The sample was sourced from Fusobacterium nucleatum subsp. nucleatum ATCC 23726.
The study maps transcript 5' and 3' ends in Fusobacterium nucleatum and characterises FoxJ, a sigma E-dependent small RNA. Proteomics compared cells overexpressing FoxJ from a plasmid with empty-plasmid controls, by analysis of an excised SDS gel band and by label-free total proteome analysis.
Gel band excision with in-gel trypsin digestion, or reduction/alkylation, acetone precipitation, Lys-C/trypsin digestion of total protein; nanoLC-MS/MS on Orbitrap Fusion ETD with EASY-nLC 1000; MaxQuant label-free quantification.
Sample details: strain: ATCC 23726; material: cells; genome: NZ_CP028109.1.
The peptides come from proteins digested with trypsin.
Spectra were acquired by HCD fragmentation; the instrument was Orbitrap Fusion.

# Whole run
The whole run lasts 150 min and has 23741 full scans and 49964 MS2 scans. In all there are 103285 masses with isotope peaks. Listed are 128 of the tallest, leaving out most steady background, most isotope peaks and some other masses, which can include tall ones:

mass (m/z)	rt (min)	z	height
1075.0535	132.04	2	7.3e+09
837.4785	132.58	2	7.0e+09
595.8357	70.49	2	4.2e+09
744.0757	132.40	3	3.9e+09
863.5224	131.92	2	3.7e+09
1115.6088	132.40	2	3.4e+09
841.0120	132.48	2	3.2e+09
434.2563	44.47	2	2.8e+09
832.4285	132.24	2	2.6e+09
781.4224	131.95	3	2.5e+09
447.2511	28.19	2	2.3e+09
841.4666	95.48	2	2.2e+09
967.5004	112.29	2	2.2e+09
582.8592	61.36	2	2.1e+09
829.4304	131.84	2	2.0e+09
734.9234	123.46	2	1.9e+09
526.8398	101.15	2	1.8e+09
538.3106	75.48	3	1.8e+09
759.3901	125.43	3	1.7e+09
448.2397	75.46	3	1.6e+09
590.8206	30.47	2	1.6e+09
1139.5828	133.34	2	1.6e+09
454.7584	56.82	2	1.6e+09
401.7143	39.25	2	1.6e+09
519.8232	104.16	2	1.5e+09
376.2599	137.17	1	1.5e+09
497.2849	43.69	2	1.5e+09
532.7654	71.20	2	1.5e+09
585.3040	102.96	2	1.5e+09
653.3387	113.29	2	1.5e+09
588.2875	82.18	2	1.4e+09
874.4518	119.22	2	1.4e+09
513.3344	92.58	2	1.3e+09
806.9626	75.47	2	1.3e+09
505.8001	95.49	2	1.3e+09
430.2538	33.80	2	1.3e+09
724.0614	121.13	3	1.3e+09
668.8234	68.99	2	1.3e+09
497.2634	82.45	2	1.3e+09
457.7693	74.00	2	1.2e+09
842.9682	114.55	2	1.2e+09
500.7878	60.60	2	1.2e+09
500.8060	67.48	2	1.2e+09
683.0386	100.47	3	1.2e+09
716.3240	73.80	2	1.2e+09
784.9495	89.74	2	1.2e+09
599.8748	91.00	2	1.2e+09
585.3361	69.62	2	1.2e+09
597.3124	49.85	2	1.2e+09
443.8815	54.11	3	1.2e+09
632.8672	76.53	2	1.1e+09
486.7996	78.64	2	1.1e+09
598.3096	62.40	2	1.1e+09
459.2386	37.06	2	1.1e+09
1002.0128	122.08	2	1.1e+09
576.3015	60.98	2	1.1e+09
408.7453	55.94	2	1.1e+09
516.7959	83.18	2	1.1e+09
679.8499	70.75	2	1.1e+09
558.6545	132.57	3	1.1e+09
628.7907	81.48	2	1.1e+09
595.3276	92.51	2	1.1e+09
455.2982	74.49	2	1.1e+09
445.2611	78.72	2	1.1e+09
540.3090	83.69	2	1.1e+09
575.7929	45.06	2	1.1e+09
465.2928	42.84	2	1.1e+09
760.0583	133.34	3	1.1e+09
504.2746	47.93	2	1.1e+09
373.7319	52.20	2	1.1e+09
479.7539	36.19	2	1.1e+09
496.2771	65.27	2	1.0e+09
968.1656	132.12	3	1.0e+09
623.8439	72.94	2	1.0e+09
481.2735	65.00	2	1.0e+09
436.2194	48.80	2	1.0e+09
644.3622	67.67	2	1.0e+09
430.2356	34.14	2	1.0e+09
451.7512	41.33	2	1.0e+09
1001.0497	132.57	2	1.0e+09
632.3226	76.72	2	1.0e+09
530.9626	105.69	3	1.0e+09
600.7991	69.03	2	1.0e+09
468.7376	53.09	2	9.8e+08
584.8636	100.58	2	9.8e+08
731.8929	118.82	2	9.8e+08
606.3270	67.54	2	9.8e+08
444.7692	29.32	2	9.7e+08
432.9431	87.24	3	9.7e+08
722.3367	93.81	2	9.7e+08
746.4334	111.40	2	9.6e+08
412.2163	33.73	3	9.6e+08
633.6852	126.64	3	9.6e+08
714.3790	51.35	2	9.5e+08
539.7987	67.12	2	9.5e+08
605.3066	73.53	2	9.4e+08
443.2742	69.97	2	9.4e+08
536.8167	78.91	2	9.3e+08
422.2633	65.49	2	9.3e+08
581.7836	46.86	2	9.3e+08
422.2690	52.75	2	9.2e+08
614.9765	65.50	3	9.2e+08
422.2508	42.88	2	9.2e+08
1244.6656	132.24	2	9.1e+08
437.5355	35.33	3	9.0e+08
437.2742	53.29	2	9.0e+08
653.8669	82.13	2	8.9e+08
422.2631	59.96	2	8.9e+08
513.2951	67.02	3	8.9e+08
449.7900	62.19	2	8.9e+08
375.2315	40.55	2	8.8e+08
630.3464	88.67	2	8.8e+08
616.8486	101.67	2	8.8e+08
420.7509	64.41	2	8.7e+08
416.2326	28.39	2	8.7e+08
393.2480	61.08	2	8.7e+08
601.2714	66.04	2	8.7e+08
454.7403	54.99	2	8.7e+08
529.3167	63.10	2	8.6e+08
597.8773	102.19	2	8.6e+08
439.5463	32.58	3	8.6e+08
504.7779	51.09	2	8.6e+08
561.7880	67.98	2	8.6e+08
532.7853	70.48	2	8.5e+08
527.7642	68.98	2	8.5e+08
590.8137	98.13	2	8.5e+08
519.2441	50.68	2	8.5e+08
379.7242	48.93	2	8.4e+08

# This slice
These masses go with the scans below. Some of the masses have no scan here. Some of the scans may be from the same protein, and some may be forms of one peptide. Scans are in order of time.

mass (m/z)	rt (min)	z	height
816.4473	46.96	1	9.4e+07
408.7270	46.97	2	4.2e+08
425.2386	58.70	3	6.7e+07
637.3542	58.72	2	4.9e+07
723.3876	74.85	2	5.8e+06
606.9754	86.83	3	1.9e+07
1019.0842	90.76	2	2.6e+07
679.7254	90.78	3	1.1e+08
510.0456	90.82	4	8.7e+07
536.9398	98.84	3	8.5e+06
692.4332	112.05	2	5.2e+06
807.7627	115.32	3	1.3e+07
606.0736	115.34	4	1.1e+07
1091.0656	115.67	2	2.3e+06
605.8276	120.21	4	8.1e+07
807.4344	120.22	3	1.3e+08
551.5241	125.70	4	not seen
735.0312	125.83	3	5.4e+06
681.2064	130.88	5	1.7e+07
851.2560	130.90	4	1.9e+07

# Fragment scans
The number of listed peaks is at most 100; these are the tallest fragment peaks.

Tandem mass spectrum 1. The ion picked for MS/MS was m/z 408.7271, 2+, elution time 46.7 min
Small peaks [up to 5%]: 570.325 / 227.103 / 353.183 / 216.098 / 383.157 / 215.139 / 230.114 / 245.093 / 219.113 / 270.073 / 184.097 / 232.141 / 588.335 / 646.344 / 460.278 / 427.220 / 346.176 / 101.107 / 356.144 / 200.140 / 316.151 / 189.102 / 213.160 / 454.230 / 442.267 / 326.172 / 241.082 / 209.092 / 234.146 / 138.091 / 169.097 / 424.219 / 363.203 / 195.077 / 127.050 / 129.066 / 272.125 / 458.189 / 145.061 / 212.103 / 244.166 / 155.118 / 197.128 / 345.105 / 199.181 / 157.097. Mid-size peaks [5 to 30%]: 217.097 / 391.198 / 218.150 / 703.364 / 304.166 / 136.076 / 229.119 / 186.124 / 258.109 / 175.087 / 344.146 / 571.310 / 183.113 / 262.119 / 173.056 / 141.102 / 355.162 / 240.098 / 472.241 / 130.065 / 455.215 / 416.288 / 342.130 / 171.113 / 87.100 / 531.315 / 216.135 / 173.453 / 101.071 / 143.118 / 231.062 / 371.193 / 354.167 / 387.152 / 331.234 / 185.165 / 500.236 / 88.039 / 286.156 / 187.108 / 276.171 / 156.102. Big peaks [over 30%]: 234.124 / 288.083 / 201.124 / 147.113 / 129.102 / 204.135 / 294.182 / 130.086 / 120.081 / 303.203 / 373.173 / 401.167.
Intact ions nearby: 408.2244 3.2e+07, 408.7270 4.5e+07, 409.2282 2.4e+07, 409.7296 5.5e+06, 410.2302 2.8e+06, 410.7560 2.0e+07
Proposed sequence: IGDDLVGK (almost certain, 99%)
Source protein: L-erythro-3,5-diaminohexanoate dehydrogenase (kdd, Q8RHX3)
Ion assignments:
ion	m/z
D immonium	88.039
K immonium	101.107
y1-H2O+	129.102
y1-NH3+	130.086
a2+	143.118
y1+	147.113
b2+	171.113
y2-H2O+	186.124
y2-NH3+	187.108
y2+	204.135
internal GDD	288.083
y3+	303.203
internal DDL	344.146
a4+	373.173
b4-H2O+	383.157
b4+	401.167
y4+	416.288
y5+	531.315
y6+	646.344
y7+	703.364

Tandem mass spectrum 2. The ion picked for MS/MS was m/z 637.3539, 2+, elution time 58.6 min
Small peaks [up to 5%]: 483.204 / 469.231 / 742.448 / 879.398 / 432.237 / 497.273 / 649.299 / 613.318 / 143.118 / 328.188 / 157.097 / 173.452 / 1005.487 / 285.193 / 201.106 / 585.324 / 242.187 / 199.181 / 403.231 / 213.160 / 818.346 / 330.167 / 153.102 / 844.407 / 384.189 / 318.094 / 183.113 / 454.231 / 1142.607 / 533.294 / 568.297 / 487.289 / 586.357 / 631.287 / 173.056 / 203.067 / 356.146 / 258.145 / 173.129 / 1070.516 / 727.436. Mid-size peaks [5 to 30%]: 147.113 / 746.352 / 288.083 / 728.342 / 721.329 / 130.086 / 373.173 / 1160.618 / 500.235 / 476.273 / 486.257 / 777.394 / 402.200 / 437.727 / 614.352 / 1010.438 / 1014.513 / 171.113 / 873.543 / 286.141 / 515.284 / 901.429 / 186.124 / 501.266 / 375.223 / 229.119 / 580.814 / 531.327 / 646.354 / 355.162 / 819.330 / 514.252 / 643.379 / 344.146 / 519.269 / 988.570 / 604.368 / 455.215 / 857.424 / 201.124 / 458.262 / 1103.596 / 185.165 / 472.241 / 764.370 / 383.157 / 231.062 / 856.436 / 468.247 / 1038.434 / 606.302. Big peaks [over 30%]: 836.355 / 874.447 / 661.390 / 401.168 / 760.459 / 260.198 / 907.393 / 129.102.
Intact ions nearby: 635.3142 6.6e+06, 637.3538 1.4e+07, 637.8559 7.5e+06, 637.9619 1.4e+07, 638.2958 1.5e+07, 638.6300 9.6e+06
Relative to scan 1, this peptide measures about 457.25 Da heavier. Shared peaks include scan 1's b2+, b4+ and y1+. Shifted by that mass: scan 1's y2+ to 661.390 (y6+ here), y3+ to 760.459 (y7+ here), y4+ to 873.543 (y8+ here), y5+ to 988.570 (y9+ here), y6+ to 1103.596 (y10+ here).
Proposed sequence: IGDDLVGKTDLK (almost certain, 99%)
Source protein: L-erythro-3,5-diaminohexanoate dehydrogenase (kdd, Q8RHX3)
Ion assignments:
ion	m/z
y1-H2O+	129.102
y1-NH3+	130.086
a2+	143.118
y1+	147.113
b2-H2O+	153.102
b2+	171.113
y2-H2O+	242.187
a3+	258.145
y2+	260.198
internal VGK	285.193
b3+	286.141
internal GDD	288.083
internal DLV	328.188
internal TDL	330.167
internal DDL	344.146
a4+	373.173
y3+	375.223
b4-H2O+	383.157
b4+	401.168
internal GKTD	402.200
y4-H2O+	458.262
y4+	476.273
a5+	486.257
b5+	514.252
y11++	580.814
a6+	585.324
y5-H2O+	586.357
y5+	604.368
b6+	613.318
y6-H2O+	643.379
y6+	661.390
y7-H2O+	742.448
y7+	760.459
y8+	873.543
y9+	988.570
b10+	1014.513
y10+	1103.596
y11-H2O+	1142.607
y11+	1160.618
Probably co-isolated: RFAGSSDDAMPMDRIDK (3+, m/z 637.96): b4+ 432.237, b5+ 519.269, y4+ 531.327, b6+ 606.302, y5+ 646.354, b7+ 721.329, y6+ 777.394, b8+ 836.355, y7+ 874.447, b9+ 907.393, y8+ 1005.487, b10+ 1038.434

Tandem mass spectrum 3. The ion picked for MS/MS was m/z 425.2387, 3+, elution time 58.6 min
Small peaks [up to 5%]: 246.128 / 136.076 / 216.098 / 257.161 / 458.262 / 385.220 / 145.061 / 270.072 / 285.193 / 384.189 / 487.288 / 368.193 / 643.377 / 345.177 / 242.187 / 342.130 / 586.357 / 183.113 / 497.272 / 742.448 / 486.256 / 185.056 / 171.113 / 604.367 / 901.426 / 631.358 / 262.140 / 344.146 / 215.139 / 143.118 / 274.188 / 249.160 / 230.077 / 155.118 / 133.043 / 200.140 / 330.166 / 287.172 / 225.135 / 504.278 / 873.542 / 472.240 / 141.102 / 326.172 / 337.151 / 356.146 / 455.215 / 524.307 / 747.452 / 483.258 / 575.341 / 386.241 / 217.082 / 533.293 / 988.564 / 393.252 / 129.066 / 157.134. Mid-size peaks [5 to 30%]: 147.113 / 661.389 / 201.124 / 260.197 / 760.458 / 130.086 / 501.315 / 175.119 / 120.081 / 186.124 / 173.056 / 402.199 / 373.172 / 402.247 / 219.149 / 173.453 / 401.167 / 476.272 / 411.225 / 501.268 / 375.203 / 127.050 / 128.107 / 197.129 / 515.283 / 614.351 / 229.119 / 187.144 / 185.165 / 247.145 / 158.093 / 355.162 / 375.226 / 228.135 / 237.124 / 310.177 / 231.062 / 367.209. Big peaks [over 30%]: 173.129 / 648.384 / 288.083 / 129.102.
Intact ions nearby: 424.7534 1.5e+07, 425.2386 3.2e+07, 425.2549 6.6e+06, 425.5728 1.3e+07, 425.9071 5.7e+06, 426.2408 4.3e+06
Same neutral mass as scan 2, at another charge and at about the same time. The peaks in common include that scan's y2+, y3+, y4+, y5+, y6+, y7+, y8+ and y9+.
Proposed sequence: IGDDLVGKTDLK (almost certain, 99%)
Source protein: L-erythro-3,5-diaminohexanoate dehydrogenase (kdd, Q8RHX3)
Ion assignments:
ion	m/z
y1-H2O+	129.102
y1-NH3+	130.086
a2+	143.118
y1+	147.113
b2+	171.113
y2-H2O+	242.187
y2+	260.197
a4+	373.172
y3+	375.226
b4+	401.167
y4-H2O+	458.262
y4+	476.272
y5-H2O+	586.357
y5+	604.367
y6-H2O+	643.377
y6+	661.389
y7-H2O+	742.448
y7+	760.458
y8+	873.542
y9+	988.564
Probably co-isolated: TVFVQVR (2+, m/z 424.75): y1+ 175.119, b2+ 201.124, y2+ 274.188, y3+ 402.247, y4+ 501.315, y5+ 648.384, y6+ 747.452

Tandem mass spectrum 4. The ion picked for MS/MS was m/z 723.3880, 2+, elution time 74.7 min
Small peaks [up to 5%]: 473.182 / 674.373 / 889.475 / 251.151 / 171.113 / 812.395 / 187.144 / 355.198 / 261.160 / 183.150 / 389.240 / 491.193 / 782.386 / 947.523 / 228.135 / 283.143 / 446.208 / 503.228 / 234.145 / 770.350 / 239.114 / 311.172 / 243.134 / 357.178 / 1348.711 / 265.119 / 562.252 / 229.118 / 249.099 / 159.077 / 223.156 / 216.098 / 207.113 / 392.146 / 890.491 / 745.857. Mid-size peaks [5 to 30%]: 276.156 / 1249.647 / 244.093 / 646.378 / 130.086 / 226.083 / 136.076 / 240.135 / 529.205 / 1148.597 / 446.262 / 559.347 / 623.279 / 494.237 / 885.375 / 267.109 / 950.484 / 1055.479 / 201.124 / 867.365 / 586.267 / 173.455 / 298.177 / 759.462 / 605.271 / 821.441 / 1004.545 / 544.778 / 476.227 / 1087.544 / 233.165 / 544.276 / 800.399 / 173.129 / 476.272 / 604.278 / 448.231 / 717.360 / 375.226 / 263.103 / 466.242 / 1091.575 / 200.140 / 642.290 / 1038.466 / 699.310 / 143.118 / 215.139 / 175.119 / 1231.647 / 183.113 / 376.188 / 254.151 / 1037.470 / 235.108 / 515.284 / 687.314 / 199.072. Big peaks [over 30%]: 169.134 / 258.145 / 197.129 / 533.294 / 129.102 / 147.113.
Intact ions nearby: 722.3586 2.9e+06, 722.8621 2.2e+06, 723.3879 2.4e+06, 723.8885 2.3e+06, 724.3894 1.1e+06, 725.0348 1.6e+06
Proposed sequence: PVTGSGGMLIGTVEK (almost certain, 99%)
Source protein: L-erythro-3,5-diaminohexanoate dehydrogenase (kdd, Q8RHX3)
Ion assignments:
ion	m/z
y1-H2O+	129.102
y1-NH3+	130.086
internal IG-CO	143.118
y1+	147.113
internal TG	159.077
a2+	169.134
internal IG	171.113
internal VT-CO	173.129
internal VT-H2O	183.113
b2+	197.129
internal VT	201.124
internal VE	229.118
y2-H2O+	258.145
y2+	276.156
b3+	298.177
b4+	355.198
y3+	375.226
y4+	476.272
y5-H2O+	515.284
y5+	533.294
y6+	646.378
b8+	687.314
y7+	759.462
b9-H2O+	782.386
b9+	800.399
y9+	947.523
y10+	1004.545
y11+	1091.575
y12+	1148.597
y13-H2O+	1231.647
y13+	1249.647
y14+	1348.711

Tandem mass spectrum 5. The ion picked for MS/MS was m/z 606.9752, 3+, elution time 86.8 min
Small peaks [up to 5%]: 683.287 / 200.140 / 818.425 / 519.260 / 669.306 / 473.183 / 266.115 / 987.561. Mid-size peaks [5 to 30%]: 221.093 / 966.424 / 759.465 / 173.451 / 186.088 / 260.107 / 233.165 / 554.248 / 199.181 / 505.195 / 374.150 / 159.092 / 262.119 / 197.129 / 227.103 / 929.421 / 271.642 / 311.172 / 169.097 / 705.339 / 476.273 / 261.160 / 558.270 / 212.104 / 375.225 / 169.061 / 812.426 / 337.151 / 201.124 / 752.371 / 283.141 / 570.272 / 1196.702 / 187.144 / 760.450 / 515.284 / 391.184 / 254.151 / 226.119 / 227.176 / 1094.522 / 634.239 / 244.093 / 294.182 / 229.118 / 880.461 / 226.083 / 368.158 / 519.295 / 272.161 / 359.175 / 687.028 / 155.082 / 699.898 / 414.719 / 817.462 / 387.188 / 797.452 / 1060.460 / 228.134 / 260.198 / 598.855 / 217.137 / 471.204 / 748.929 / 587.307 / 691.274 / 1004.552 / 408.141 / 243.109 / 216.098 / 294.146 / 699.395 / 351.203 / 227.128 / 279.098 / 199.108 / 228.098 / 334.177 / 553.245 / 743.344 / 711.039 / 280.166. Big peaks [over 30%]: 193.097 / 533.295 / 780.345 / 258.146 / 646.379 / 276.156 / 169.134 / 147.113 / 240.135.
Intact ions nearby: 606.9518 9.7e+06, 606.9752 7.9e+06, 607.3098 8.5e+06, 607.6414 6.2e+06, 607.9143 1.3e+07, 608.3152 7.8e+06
Relative to scan 4, this peptide measures about 373.14 Da heavier. Recurring here: scan 4's y1+, y2+, y3+, y4+, y5+, y6+, y7+ and y10+. Moved by the same mass: that scan's b2+ to 570.272 (b5+ here), b8+ to 1060.460 (b11+ here).
Proposed sequence: MQNPVTGSGGMLIGTVEK (almost certain, 99%)
Source protein: L-erythro-3,5-diaminohexanoate dehydrogenase (kdd, Q8RHX3)
Ion assignments:
ion	m/z
y1+	147.113
internal IGT-H2O	254.151
y2-H2O+	258.146
b2+	260.107
internal IGT	272.161
y2+	276.156
internal NPV	311.172
internal GGML	359.175
b3+	374.150
y3+	375.225
internal GTVE	387.188
b4+	471.204
y4+	476.273
y5-H2O+	515.284
y5+	533.295
b5-NH3+	553.245
b5+	570.272
y6+	646.379
y7+	759.465
b10+	929.421
y10+	1004.552
b11+	1060.460
Probably co-isolated: GYLFNEKWPEYDEK (3+, m/z 606.62): b2+ 221.093, b3+ 334.177, y3+ 391.184, y4+ 554.248, y5+ 683.287, y6+ 780.345, y7+ 966.424, y8+ 1094.522

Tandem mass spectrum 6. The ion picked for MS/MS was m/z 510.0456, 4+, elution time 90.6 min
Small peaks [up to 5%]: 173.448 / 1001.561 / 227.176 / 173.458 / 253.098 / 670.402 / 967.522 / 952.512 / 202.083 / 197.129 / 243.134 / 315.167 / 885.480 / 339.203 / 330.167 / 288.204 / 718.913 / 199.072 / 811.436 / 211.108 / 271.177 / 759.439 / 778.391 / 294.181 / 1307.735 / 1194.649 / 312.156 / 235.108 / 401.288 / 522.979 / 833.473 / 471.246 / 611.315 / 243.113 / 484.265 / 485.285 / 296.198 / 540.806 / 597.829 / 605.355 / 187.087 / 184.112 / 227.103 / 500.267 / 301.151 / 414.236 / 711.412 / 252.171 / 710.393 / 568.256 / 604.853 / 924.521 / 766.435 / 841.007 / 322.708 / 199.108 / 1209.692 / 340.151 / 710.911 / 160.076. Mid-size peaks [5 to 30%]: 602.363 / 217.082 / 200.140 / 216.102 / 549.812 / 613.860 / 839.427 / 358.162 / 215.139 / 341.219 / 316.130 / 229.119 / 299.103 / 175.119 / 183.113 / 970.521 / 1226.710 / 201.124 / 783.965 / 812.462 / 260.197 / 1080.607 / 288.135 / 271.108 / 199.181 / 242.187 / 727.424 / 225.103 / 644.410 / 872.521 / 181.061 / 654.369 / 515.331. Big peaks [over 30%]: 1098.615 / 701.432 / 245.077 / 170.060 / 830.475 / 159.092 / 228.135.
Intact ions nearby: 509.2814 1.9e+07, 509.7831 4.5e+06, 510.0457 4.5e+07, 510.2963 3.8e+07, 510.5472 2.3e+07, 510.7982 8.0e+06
Proposed sequence: IDEIINIKPEIDRVEIK (almost certain, 99%)
Source protein: L-erythro-3,5-diaminohexanoate dehydrogenase (kdd, Q8RHX3)
Ion assignments:
ion	m/z
a2+	201.124
b2-H2O+	211.108
b2+	229.119
y2-H2O+	242.187
y2+	260.197
y5++	322.708
a3+	330.167
b3-H2O+	340.151
internal IIN	341.219
b3+	358.162
b4+	471.246
y12+++	485.285
y13+++	522.979
y9-H2O++	540.806
y9++	549.812
y10-H2O++	604.853
y10-H2O++ iso1	605.355
internal PEIDR	611.315
y10++	613.860
y5+	644.410
y11++	670.402
y12-NH3++	718.913
y12++	727.424
y6+	759.439
b13-H2O++	766.435
y13++	783.965
y7+	872.521
y8+	1001.561
y9-H2O+	1080.607
y9+	1098.615
y10-NH3+	1209.692
y10+	1226.710
Probably co-isolated: WEVSNLIR (2+, m/z 508.78): y1+ 175.119, y2+ 288.204, b2+ 316.130, y3+ 401.288, y4+ 515.331, y5+ 602.363, y6+ 701.432, y7+ 830.475

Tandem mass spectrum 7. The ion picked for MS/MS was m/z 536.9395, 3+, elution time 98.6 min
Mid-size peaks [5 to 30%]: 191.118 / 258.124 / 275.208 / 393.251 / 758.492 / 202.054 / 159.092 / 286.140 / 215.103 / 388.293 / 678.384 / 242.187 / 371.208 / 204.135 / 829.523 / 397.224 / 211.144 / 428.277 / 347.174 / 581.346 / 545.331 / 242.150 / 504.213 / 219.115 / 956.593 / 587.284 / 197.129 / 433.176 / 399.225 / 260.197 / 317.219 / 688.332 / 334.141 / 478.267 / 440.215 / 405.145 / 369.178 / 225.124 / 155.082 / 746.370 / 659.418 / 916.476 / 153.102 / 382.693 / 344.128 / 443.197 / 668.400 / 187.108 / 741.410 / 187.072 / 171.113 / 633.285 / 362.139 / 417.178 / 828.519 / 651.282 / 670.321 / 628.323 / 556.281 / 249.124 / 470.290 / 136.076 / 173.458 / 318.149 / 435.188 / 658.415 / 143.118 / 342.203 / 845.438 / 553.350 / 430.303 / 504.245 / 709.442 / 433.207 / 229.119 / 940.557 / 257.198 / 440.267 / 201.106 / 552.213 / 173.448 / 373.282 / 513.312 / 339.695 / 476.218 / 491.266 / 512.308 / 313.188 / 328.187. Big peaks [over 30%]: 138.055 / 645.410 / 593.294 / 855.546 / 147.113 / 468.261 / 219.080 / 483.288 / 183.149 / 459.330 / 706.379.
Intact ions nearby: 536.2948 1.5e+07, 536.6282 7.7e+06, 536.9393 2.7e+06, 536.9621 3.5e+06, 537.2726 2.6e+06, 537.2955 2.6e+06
Proposed sequence: PMDVLHAVLEANDGK (highly likely, 90%)
Source protein: a variant or close relative of L-erythro-3,5-diaminohexanoate dehydrogenase (kdd, Q8RHX3)
Ion assignments:
ion	m/z
y1+	147.113
y2-NH3+	187.108
a2+	201.106
y2+	204.135
b3+	344.128
b6++	347.174
b7++	382.693
y4+	433.207
b4+	443.197
y5+	504.245
b5+	556.281
y6+	633.285
y7+	746.370
y8+	845.438
y9+	916.476

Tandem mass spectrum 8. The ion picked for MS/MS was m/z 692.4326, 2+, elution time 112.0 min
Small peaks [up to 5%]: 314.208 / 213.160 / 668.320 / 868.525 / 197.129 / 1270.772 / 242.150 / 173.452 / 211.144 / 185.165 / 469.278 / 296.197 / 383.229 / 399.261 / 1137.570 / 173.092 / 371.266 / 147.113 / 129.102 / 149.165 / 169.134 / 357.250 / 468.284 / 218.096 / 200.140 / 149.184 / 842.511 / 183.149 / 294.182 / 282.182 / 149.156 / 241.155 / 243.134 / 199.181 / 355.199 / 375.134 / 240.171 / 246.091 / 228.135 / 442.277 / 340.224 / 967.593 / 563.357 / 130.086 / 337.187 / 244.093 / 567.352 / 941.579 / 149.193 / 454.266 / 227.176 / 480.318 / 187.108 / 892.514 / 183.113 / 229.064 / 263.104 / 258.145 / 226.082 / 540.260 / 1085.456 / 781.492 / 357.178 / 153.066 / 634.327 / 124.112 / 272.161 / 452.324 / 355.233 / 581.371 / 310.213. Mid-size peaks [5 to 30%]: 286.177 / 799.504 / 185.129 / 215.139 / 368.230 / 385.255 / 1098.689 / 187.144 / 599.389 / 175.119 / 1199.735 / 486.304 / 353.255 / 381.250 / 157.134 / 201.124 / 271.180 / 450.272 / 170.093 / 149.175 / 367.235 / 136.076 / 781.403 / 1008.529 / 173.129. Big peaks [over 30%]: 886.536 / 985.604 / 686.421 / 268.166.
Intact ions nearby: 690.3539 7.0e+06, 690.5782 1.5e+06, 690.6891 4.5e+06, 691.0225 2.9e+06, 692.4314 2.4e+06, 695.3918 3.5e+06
Proposed sequence: IATLVSLSLTPLR (almost certain, 99%)
Source protein: L-erythro-3,5-diaminohexanoate dehydrogenase (kdd, Q8RHX3)
Ion assignments:
ion	m/z
a2+	157.134
internal AT	173.092
internal SL-CO	173.129
y1+	175.119
internal SL-H2O	183.113
internal PL-CO	183.149
b2+	185.129
internal LV-CO	185.165
internal VS	187.108
internal TL-CO	187.144
internal TL-H2O	197.129
internal SL	201.124
internal PL	211.144
internal LV	213.160
internal TL	215.139
b3-H2O+	268.166
b3+	286.177
internal TLV-H2O	296.197
internal TLV	314.208
y3-NH3+	368.230
a4+	371.266
b4-H2O+	381.250
y3+	385.255
b4+	399.261
y4-NH3+	469.278
b5-H2O+	480.318
y4+	486.304
b6-H2O+	567.352
y5+	599.389
y6+	686.421
y7-H2O+	781.492
y7+	799.504
y8-H2O+	868.525
y8+	886.536
y9-H2O+	967.593
y9+	985.604
y10+	1098.689
y11+	1199.735
y12+	1270.772

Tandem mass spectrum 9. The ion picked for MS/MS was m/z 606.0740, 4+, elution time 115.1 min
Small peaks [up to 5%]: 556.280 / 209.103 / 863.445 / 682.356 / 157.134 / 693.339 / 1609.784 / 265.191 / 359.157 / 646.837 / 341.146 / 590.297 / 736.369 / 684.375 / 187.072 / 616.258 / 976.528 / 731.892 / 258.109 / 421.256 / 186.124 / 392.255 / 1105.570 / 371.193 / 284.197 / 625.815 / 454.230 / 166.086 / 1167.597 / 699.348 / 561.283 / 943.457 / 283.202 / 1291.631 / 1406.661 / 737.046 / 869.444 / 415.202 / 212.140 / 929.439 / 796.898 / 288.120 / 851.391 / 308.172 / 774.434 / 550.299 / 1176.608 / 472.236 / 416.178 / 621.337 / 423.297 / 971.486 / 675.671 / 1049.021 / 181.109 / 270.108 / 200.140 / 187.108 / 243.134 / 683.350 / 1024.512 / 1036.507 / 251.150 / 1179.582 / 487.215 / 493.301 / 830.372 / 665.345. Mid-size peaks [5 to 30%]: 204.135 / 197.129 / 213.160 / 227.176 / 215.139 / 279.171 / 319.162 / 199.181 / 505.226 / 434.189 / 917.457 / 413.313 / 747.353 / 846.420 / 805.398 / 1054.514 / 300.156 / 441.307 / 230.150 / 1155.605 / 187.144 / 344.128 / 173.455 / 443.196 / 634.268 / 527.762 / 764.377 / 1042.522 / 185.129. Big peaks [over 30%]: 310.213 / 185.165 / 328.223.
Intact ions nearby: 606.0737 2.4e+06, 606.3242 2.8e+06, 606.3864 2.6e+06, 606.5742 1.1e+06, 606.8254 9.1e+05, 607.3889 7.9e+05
Proposed sequence: IVIADATKPMDVLHAVLEAN[Deamidated]DGK (almost certain, 99%)
Source protein: a variant or close relative of L-erythro-3,5-diaminohexanoate dehydrogenase (kdd, Q8RHX3)
Ion assignments:
ion	m/z
a2+	185.165
y2-H2O+	186.124
y2-NH3+	187.108
y2+	204.135
b2+	213.160
internal ADA	258.109
internal DAT-H2O	270.108
internal VIA	284.197
internal DAT	288.120
internal IAD	300.156
internal HAV	308.172
y3+	319.162
internal PMD	344.128
internal ADAT	359.157
internal IADA	371.193
y8-NH3++	415.202
y4-H2O+	416.178
internal VLHA	421.256
y4+	434.189
internal PMDV	443.196
y5-H2O+	487.215
y5+	505.226
y10++	527.762
internal PMDVL	556.280
y6-H2O+	616.258
y6+	634.268
y19+++	675.671
internal PMDVLH	693.339
y20+++	699.348
y21+++	737.046
y7+	747.353
y15++	805.398
y8+	846.420
y16++	869.444
y9+	917.457
y10-H2O+	1036.507
y10+	1054.514
b11+	1155.605
y11+	1167.597
y15+	1609.784

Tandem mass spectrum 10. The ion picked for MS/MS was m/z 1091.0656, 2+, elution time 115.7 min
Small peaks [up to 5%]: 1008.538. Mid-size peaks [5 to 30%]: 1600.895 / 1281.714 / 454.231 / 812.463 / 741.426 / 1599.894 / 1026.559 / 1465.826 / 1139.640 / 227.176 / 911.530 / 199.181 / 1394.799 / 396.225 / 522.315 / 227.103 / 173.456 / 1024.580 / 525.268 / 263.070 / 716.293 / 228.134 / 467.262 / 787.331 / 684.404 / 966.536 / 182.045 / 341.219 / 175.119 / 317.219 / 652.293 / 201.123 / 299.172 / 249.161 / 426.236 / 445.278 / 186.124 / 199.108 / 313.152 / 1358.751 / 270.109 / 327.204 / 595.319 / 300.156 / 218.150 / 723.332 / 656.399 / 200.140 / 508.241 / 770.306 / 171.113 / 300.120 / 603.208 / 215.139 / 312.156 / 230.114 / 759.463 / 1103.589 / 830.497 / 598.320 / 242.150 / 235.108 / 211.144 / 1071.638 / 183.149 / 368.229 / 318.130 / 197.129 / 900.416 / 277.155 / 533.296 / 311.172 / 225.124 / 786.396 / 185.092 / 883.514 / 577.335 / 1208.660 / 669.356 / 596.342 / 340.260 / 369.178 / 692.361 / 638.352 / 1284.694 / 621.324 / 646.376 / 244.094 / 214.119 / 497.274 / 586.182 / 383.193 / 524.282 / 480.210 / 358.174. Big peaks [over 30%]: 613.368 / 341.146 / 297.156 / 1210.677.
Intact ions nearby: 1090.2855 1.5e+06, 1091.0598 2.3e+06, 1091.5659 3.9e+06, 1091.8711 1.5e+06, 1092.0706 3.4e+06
Proposed sequence: DM[Oxidation]PENLALAALDVAGAPAQVAK (almost certain, 99%)
Source protein: L-erythro-3,5-diaminohexanoate dehydrogenase (kdd, Q8RHX3)
Ion assignments:
ion	m/z
y2-H2O+	200.140
y2-NH3+	201.123
y2+	218.150
internal VAG	228.134
b2+	263.070
internal PAQ	297.156
internal NLA	299.172
internal ALD	300.156
y3+	317.219
internal ALAA	327.204
internal PEN	341.146
internal PAQV	396.225
y4+	445.278
internal PENL	454.231
internal PAQVA	467.262
internal PENLA	525.268
b5-NH3+	586.182
y6-NH3+	596.342
b5+	603.208
y6+	613.368
internal PENLAL	638.352
b6-CH4SO+	652.293
y7+	684.404
b6+	716.293
b7-CH4SO+	723.332
y8+	741.426
b7-NH3+	770.306
b7+	787.331
y9+	812.463
b8+	900.416
y10+	911.530
y11+	1026.559
y12+	1139.640
y13+	1210.677
y14+	1281.714
y15+	1394.799
y16+	1465.826

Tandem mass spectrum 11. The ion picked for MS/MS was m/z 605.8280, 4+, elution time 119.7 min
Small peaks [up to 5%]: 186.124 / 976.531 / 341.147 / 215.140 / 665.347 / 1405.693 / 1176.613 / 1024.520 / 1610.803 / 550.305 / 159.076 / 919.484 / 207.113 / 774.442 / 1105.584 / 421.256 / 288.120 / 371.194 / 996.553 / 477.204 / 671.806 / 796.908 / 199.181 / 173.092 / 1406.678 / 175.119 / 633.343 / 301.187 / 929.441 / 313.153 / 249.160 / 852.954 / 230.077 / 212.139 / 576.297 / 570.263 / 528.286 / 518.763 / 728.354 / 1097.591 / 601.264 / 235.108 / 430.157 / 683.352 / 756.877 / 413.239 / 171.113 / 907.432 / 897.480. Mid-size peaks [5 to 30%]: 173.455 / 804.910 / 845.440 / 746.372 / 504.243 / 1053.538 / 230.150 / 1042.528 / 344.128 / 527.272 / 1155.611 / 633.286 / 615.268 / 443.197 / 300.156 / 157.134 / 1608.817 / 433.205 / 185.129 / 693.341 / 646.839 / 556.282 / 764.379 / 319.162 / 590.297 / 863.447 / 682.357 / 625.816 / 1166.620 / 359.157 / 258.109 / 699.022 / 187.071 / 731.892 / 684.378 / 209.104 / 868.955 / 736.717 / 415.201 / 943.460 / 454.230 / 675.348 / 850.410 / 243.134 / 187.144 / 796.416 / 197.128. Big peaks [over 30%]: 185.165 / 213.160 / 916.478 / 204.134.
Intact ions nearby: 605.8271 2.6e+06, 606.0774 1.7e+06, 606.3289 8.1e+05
Against scan 9, this peptide measures about 0.98 Da lighter. Shared peaks include scan 9's b2+, b11+, y2+ and y3+. Shifted by that mass: scan 9's y4+ to 433.205, y5+ to 504.243, y6+ to 633.286, y7+ to 746.372, y8+ to 845.440.
Proposed sequence: IVIADATKPMDVLHAVLEANDGK (almost certain, 99%)
Source protein: a variant or close relative of L-erythro-3,5-diaminohexanoate dehydrogenase (kdd, Q8RHX3)
Ion assignments:
ion	m/z
internal IA-CO	157.134
internal AD-CO	159.076
internal AV	171.113
internal AT	173.092
internal IA	185.129
a2+	185.165
y2-H2O+	186.124
internal AD	187.071
y2+	204.134
internal HA	209.104
internal TK-H2O	212.139
b2+	213.160
internal LE-CO	215.140
internal ND	230.077
internal TK	230.150
internal LE	243.134
internal ADA	258.109
internal DAT	288.120
internal IAD	300.156
internal ATK	301.187
y3+	319.162
internal PMD	344.128
internal ADAT	359.157
internal IADA	371.194
internal AVLE	413.239
internal VLHA	421.256
internal EAND	430.157
y4+	433.205
internal PMDV	443.197
y5+	504.243
y10-NH3++	518.763
y10++	527.272
internal PMDVL	556.282
y6+	633.286
y12++	633.343
y19+++	675.348
internal PMDVLH	693.341
y20+++	699.022
y7-H2O+	728.354
y21+++	736.717
y7+	746.372
y15++	804.910
y8+	845.440
y16++	868.955
y9+	916.478
y17++	919.484
y10+	1053.538
b11+	1155.611
y11+	1166.620
y15+	1608.817

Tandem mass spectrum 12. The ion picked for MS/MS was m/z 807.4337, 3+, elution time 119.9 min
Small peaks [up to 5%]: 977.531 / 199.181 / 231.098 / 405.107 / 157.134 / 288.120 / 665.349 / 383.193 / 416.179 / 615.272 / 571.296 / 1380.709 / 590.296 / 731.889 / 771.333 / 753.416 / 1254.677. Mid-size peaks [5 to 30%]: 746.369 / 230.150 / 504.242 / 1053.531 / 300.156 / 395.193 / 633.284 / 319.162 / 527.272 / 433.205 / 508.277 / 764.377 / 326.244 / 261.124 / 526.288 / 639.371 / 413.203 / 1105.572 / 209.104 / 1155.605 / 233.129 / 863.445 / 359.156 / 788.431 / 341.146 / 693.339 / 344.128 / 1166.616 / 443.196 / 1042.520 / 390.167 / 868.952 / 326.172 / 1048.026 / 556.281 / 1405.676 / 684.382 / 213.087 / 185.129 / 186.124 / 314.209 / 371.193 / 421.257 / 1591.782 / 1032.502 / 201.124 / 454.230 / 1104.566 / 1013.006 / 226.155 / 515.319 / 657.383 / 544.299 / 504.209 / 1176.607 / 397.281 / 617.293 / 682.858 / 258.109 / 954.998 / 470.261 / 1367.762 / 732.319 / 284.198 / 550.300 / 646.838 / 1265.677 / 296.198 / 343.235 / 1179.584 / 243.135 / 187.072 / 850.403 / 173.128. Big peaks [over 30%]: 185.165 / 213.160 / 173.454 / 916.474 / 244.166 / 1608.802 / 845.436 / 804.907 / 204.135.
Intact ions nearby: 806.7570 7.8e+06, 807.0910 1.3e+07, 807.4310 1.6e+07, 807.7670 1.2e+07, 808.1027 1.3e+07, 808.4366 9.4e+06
The same neutral mass as scan 11, at another charge and at about the same time. The peaks in common include scan 11's y8+, y9+, y10+, y10++, y11+, y15+, y15++ and y16++.
Proposed sequence: IVIADATKPMDVLHAVLEANDGK (almost certain, 99%)
Source protein: a variant or close relative of L-erythro-3,5-diaminohexanoate dehydrogenase (kdd, Q8RHX3)
Ion assignments:
ion	m/z
internal IA-CO	157.134
internal IA	185.129
a2+	185.165
y2-H2O+	186.124
internal AD	187.072
y2+	204.135
internal HA	209.104
b2+	213.160
internal KP	226.155
internal TK	230.150
internal LE	243.135
internal ADA	258.109
internal VIA	284.198
internal DAT	288.120
internal IAD	300.156
y3+	319.162
b3+	326.244
internal PMD	344.128
internal ADAT	359.156
internal IADA	371.193
b4+	397.281
y4-NH3+	416.179
internal VLHA	421.257
y4+	433.205
internal PMDV	443.196
y5+	504.242
y10++	527.272
internal PMDVL	556.281
y6-H2O+	615.272
y6+	633.284
internal PMDVLH	693.339
y7+	746.369
b15++	788.431
y15++	804.907
y8+	845.436
y16++	868.952
y9+	916.474
y18++	954.998
y20++	1048.026
y10+	1053.531
y21++	1104.566
b11+	1155.605
y11+	1166.616
b12+	1254.677
y12+	1265.677
b13+	1367.762
y13+	1380.709
y15-NH3+	1591.782
y15+	1608.802

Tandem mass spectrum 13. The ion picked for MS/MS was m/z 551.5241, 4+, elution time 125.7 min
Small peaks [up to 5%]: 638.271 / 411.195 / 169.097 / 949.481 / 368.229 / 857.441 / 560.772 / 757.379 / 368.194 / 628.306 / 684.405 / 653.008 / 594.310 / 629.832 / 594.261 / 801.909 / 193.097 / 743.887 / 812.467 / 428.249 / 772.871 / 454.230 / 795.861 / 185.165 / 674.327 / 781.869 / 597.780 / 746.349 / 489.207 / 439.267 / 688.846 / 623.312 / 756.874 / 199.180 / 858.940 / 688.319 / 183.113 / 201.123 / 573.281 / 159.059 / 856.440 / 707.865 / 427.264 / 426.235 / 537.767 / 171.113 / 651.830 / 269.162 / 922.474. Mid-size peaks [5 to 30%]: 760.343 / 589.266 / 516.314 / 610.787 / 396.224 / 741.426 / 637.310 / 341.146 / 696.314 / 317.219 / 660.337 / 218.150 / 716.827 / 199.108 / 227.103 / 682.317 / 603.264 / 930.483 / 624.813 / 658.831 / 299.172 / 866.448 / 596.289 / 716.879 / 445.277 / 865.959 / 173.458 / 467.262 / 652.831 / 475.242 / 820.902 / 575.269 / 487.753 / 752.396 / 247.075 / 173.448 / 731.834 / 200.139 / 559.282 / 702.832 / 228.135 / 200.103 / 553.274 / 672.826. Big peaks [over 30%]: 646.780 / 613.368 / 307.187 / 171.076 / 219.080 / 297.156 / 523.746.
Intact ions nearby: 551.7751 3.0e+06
Proposed sequence: none found

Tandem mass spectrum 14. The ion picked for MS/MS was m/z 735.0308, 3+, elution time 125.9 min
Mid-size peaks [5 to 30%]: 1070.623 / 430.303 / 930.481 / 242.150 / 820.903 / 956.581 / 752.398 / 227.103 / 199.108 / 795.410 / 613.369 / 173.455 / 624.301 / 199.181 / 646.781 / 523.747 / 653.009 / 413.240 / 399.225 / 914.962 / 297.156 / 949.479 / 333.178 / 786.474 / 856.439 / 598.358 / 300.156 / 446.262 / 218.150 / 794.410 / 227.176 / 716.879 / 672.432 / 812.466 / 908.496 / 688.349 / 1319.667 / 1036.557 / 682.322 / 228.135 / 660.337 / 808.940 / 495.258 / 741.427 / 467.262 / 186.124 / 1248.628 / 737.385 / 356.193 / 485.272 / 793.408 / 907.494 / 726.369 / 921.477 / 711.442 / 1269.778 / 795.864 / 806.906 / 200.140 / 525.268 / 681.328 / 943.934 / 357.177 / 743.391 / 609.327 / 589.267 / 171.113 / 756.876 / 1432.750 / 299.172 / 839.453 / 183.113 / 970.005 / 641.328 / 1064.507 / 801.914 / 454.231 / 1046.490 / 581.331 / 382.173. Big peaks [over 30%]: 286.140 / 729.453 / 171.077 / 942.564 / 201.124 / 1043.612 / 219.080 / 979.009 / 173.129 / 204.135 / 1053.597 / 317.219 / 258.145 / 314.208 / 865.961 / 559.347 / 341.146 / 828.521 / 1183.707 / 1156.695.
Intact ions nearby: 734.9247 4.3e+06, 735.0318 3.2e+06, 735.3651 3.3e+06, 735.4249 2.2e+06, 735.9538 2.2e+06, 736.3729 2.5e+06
Compared with scan 10, this peptide measures about 21.95 Da heavier. The peaks in common include scan 10's y2+, y3+, y6+, y8+ and y9+.
Proposed sequence: DMPENLALAALDVAGAPAQVAK, carrying a calcium ion in place of two protons (+37.947 Da) at an undetermined site (highly likely, 90%)
Source protein: L-erythro-3,5-diaminohexanoate dehydrogenase (kdd, Q8RHX3)
Ion assignments:
ion	m/z
y2-H2O+	200.140
y2-NH3+	201.124
y2+	218.150
a2+	219.080
internal VAG	228.135
internal PAQ	297.156
internal NLA	299.172
y3+	317.219
internal PEN	341.146
internal ENL	357.177
internal PENL	454.231
internal PAQVA	467.262
y11-H2O++	523.747
internal PENLA	525.268
y6+	613.369
y20+++	653.009
y14++	660.337
y15++	716.879
y8+	741.427
y16-H2O++	743.391
y16++	752.398
y17++	808.940
y9+	812.466
y18++	865.961
y19-H2O++	921.477
y19++	930.481
y20-H2O++	970.005
y20++	979.009
y11-H2O+	1046.490
y11+	1064.507
y13+	1248.628
y14+	1319.667
y15+	1432.750

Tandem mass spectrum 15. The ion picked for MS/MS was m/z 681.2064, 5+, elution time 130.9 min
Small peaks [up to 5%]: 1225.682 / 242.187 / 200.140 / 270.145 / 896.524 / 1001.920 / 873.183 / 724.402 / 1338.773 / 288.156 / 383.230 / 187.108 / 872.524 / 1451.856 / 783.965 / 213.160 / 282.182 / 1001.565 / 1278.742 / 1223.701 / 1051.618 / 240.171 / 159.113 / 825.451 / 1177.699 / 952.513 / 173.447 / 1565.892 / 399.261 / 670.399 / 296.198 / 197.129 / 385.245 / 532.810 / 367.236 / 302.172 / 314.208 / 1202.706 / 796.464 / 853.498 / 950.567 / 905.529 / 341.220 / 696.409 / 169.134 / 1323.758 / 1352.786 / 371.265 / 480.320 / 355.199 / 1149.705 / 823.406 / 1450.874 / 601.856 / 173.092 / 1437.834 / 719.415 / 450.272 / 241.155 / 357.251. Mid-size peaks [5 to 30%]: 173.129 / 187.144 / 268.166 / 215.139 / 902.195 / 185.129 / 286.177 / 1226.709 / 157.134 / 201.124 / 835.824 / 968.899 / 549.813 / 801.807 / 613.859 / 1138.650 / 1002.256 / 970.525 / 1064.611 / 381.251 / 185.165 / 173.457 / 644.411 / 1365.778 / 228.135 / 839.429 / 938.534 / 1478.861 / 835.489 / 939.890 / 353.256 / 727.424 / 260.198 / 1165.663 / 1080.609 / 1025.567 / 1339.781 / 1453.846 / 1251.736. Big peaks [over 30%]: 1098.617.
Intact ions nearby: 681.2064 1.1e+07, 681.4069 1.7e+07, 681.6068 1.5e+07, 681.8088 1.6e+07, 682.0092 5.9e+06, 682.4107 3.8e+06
Relative to scan 6, this peptide measures about 1364.84 Da heavier. Shared peaks include scan 6's y8+, y9+, y9++, y10+, y10++, y11++, y12++ and y13++.
Proposed sequence: IATLVSLSLTPLRIDEIINIKPEIDRVEIK (almost certain, 99%)
Source protein: L-erythro-3,5-diaminohexanoate dehydrogenase (kdd, Q8RHX3)
Ion assignments:
ion	m/z
a2+	157.134
internal VS-CO	159.113
internal AT	173.092
internal SL-CO	173.129
b2+	185.129
internal LV-CO	185.165
internal VS	187.108
internal TL-CO	187.144
internal TL-H2O	197.129
internal IN-CO	200.140
internal SL	201.124
internal LV	213.160
internal TL	215.139
internal IN	228.135
y2-H2O+	242.187
y2+	260.198
b3-H2O+	268.166
internal SLS-H2O	270.145
b3+	286.177
internal SLS	288.156
internal TLV-H2O	296.198
internal SLT	302.172
internal TLV	314.208
internal IIN	341.220
internal KPE	355.199
a4+	371.265
b4-H2O+	381.251
internal ATLV	385.245
b4+	399.261
b5-H2O+	480.320
y9++	549.813
y10++	613.859
y5+	644.411
y11++	670.399
internal PLRIDE	724.402
y12++	727.424
y13++	783.965
y20+++	801.807
y21+++	835.489
y21+++ iso1	835.824
b16-NH3++	853.498
y7+	872.524
y22+++	873.183
y15-NH3++	896.524
y23+++	902.195
y24+++	939.890
y25+++	968.899
y8+	1001.565
y26+++	1001.920
y26+++ iso1	1002.256
y9-H2O+	1080.609
y9+	1098.617
y10+	1226.709
y23++	1352.786
y12+	1453.846

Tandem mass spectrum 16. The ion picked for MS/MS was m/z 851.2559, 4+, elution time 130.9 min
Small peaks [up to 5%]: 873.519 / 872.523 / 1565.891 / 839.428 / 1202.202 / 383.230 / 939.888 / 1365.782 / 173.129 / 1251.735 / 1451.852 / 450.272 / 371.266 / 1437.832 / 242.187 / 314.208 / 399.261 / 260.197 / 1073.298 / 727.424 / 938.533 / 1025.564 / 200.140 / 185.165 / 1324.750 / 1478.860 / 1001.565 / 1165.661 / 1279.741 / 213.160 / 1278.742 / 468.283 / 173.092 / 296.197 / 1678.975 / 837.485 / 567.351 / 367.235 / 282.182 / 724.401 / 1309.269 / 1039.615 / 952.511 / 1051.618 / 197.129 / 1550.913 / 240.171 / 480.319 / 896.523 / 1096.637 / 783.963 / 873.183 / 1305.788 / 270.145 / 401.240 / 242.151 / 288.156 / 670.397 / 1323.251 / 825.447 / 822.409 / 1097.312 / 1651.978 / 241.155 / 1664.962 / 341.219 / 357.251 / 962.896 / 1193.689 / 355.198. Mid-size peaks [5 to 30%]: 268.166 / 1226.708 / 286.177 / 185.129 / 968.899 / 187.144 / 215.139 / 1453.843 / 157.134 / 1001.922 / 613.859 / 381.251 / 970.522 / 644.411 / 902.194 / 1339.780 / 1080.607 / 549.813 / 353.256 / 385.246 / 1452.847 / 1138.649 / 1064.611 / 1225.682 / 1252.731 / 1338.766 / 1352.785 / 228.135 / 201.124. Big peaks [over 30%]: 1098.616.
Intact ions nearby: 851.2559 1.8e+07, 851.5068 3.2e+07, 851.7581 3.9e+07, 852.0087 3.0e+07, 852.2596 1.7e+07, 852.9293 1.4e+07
The same neutral mass as scan 15, at another charge and at about the same time. The peaks in common include scan 15's y12++, y13++, y22+++, y23++, y23+++, y24+++, y25+++ and y26+++.
Proposed sequence: IATLVSLSLTPLRIDEIINIKPEIDRVEIK (almost certain, 99%)
Source protein: L-erythro-3,5-diaminohexanoate dehydrogenase (kdd, Q8RHX3)
Ion assignments:
ion	m/z
a2+	157.134
internal AT	173.092
internal SL-CO	173.129
b2+	185.129
internal LV-CO	185.165
internal TL-CO	187.144
internal TL-H2O	197.129
internal IN-CO	200.140
internal SL	201.124
internal LV	213.160
internal TL	215.139
internal IN	228.135
y2-H2O+	242.187
y2+	260.197
b3-H2O+	268.166
internal SLS-H2O	270.145
b3+	286.177
internal SLS	288.156
internal TLV-H2O	296.197
internal TLV	314.208
internal IIN	341.219
internal KPE	355.198
a4+	371.266
b4-H2O+	381.251
internal ATLV	385.246
b4+	399.261
internal TLVS	401.240
internal IKPE	468.283
b5-H2O+	480.319
y9++	549.813
b6-H2O+	567.351
y10++	613.859
y5+	644.411
y11++	670.397
internal PLRIDE	724.401
y12++	727.424
y13++	783.963
y7+	872.523
y22+++	873.183
y22+++ iso1	873.519
y15-NH3++	896.523
y23+++	902.194
y24+++	939.888
y25+++	968.899
y8+	1001.565
y26+++	1001.922
y27+++	1039.615
y28+++	1073.298
y9-H2O+	1080.607
y9+	1098.616
y20-NH3++	1193.689
y20++	1202.202
y10+	1226.708
y21++	1252.731
y22++	1309.269
y23++	1352.785
y25++	1452.847
y12+	1453.843

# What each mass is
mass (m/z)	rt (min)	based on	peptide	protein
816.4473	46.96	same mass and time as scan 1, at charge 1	IGDDLVGK	kdd
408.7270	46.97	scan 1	IGDDLVGK	kdd
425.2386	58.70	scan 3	IGDDLVGKTDLK	kdd
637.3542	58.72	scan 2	IGDDLVGKTDLK	kdd
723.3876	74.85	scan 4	PVTGSGGMLIGTVEK	kdd
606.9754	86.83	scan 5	MQNPVTGSGGMLIGTVEK	kdd
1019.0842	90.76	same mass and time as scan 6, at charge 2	IDEIINIKPEIDRVEIK	kdd
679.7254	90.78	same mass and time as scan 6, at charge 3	IDEIINIKPEIDRVEIK	kdd
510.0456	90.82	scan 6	IDEIINIKPEIDRVEIK	kdd
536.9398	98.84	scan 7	PMDVLHAVLEANDGK	a variant or close relative of kdd
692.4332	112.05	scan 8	IATLVSLSLTPLR	kdd
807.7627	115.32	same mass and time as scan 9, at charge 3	IVIADATKPMDVLHAVLEAN[Deamidated]DGK	a variant or close relative of kdd
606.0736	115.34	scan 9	IVIADATKPMDVLHAVLEAN[Deamidated]DGK	a variant or close relative of kdd
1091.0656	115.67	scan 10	DM[Oxidation]PENLALAALDVAGAPAQVAK	kdd
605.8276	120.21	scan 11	IVIADATKPMDVLHAVLEANDGK	a variant or close relative of kdd
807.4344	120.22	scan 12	IVIADATKPMDVLHAVLEANDGK	a variant or close relative of kdd
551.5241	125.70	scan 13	unassigned	-
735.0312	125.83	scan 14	DMPENLALAALDVAGAPAQVAK and a calcium ion in place of two protons (+37.947 Da), position not fixed by the fragments	kdd
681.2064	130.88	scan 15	IATLVSLSLTPLRIDEIINIKPEIDRVEIK	kdd
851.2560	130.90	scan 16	IATLVSLSLTPLRIDEIINIKPEIDRVEIK	kdd

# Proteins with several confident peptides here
- Scans 1, 2, 3, 4, 5, 6, 7, 8, 9, 10, 11, 12, 14, 15 and 16: 10 peptides of L-erythro-3,5-diaminohexanoate dehydrogenase (kdd, Q8RHX3) or of its close relatives.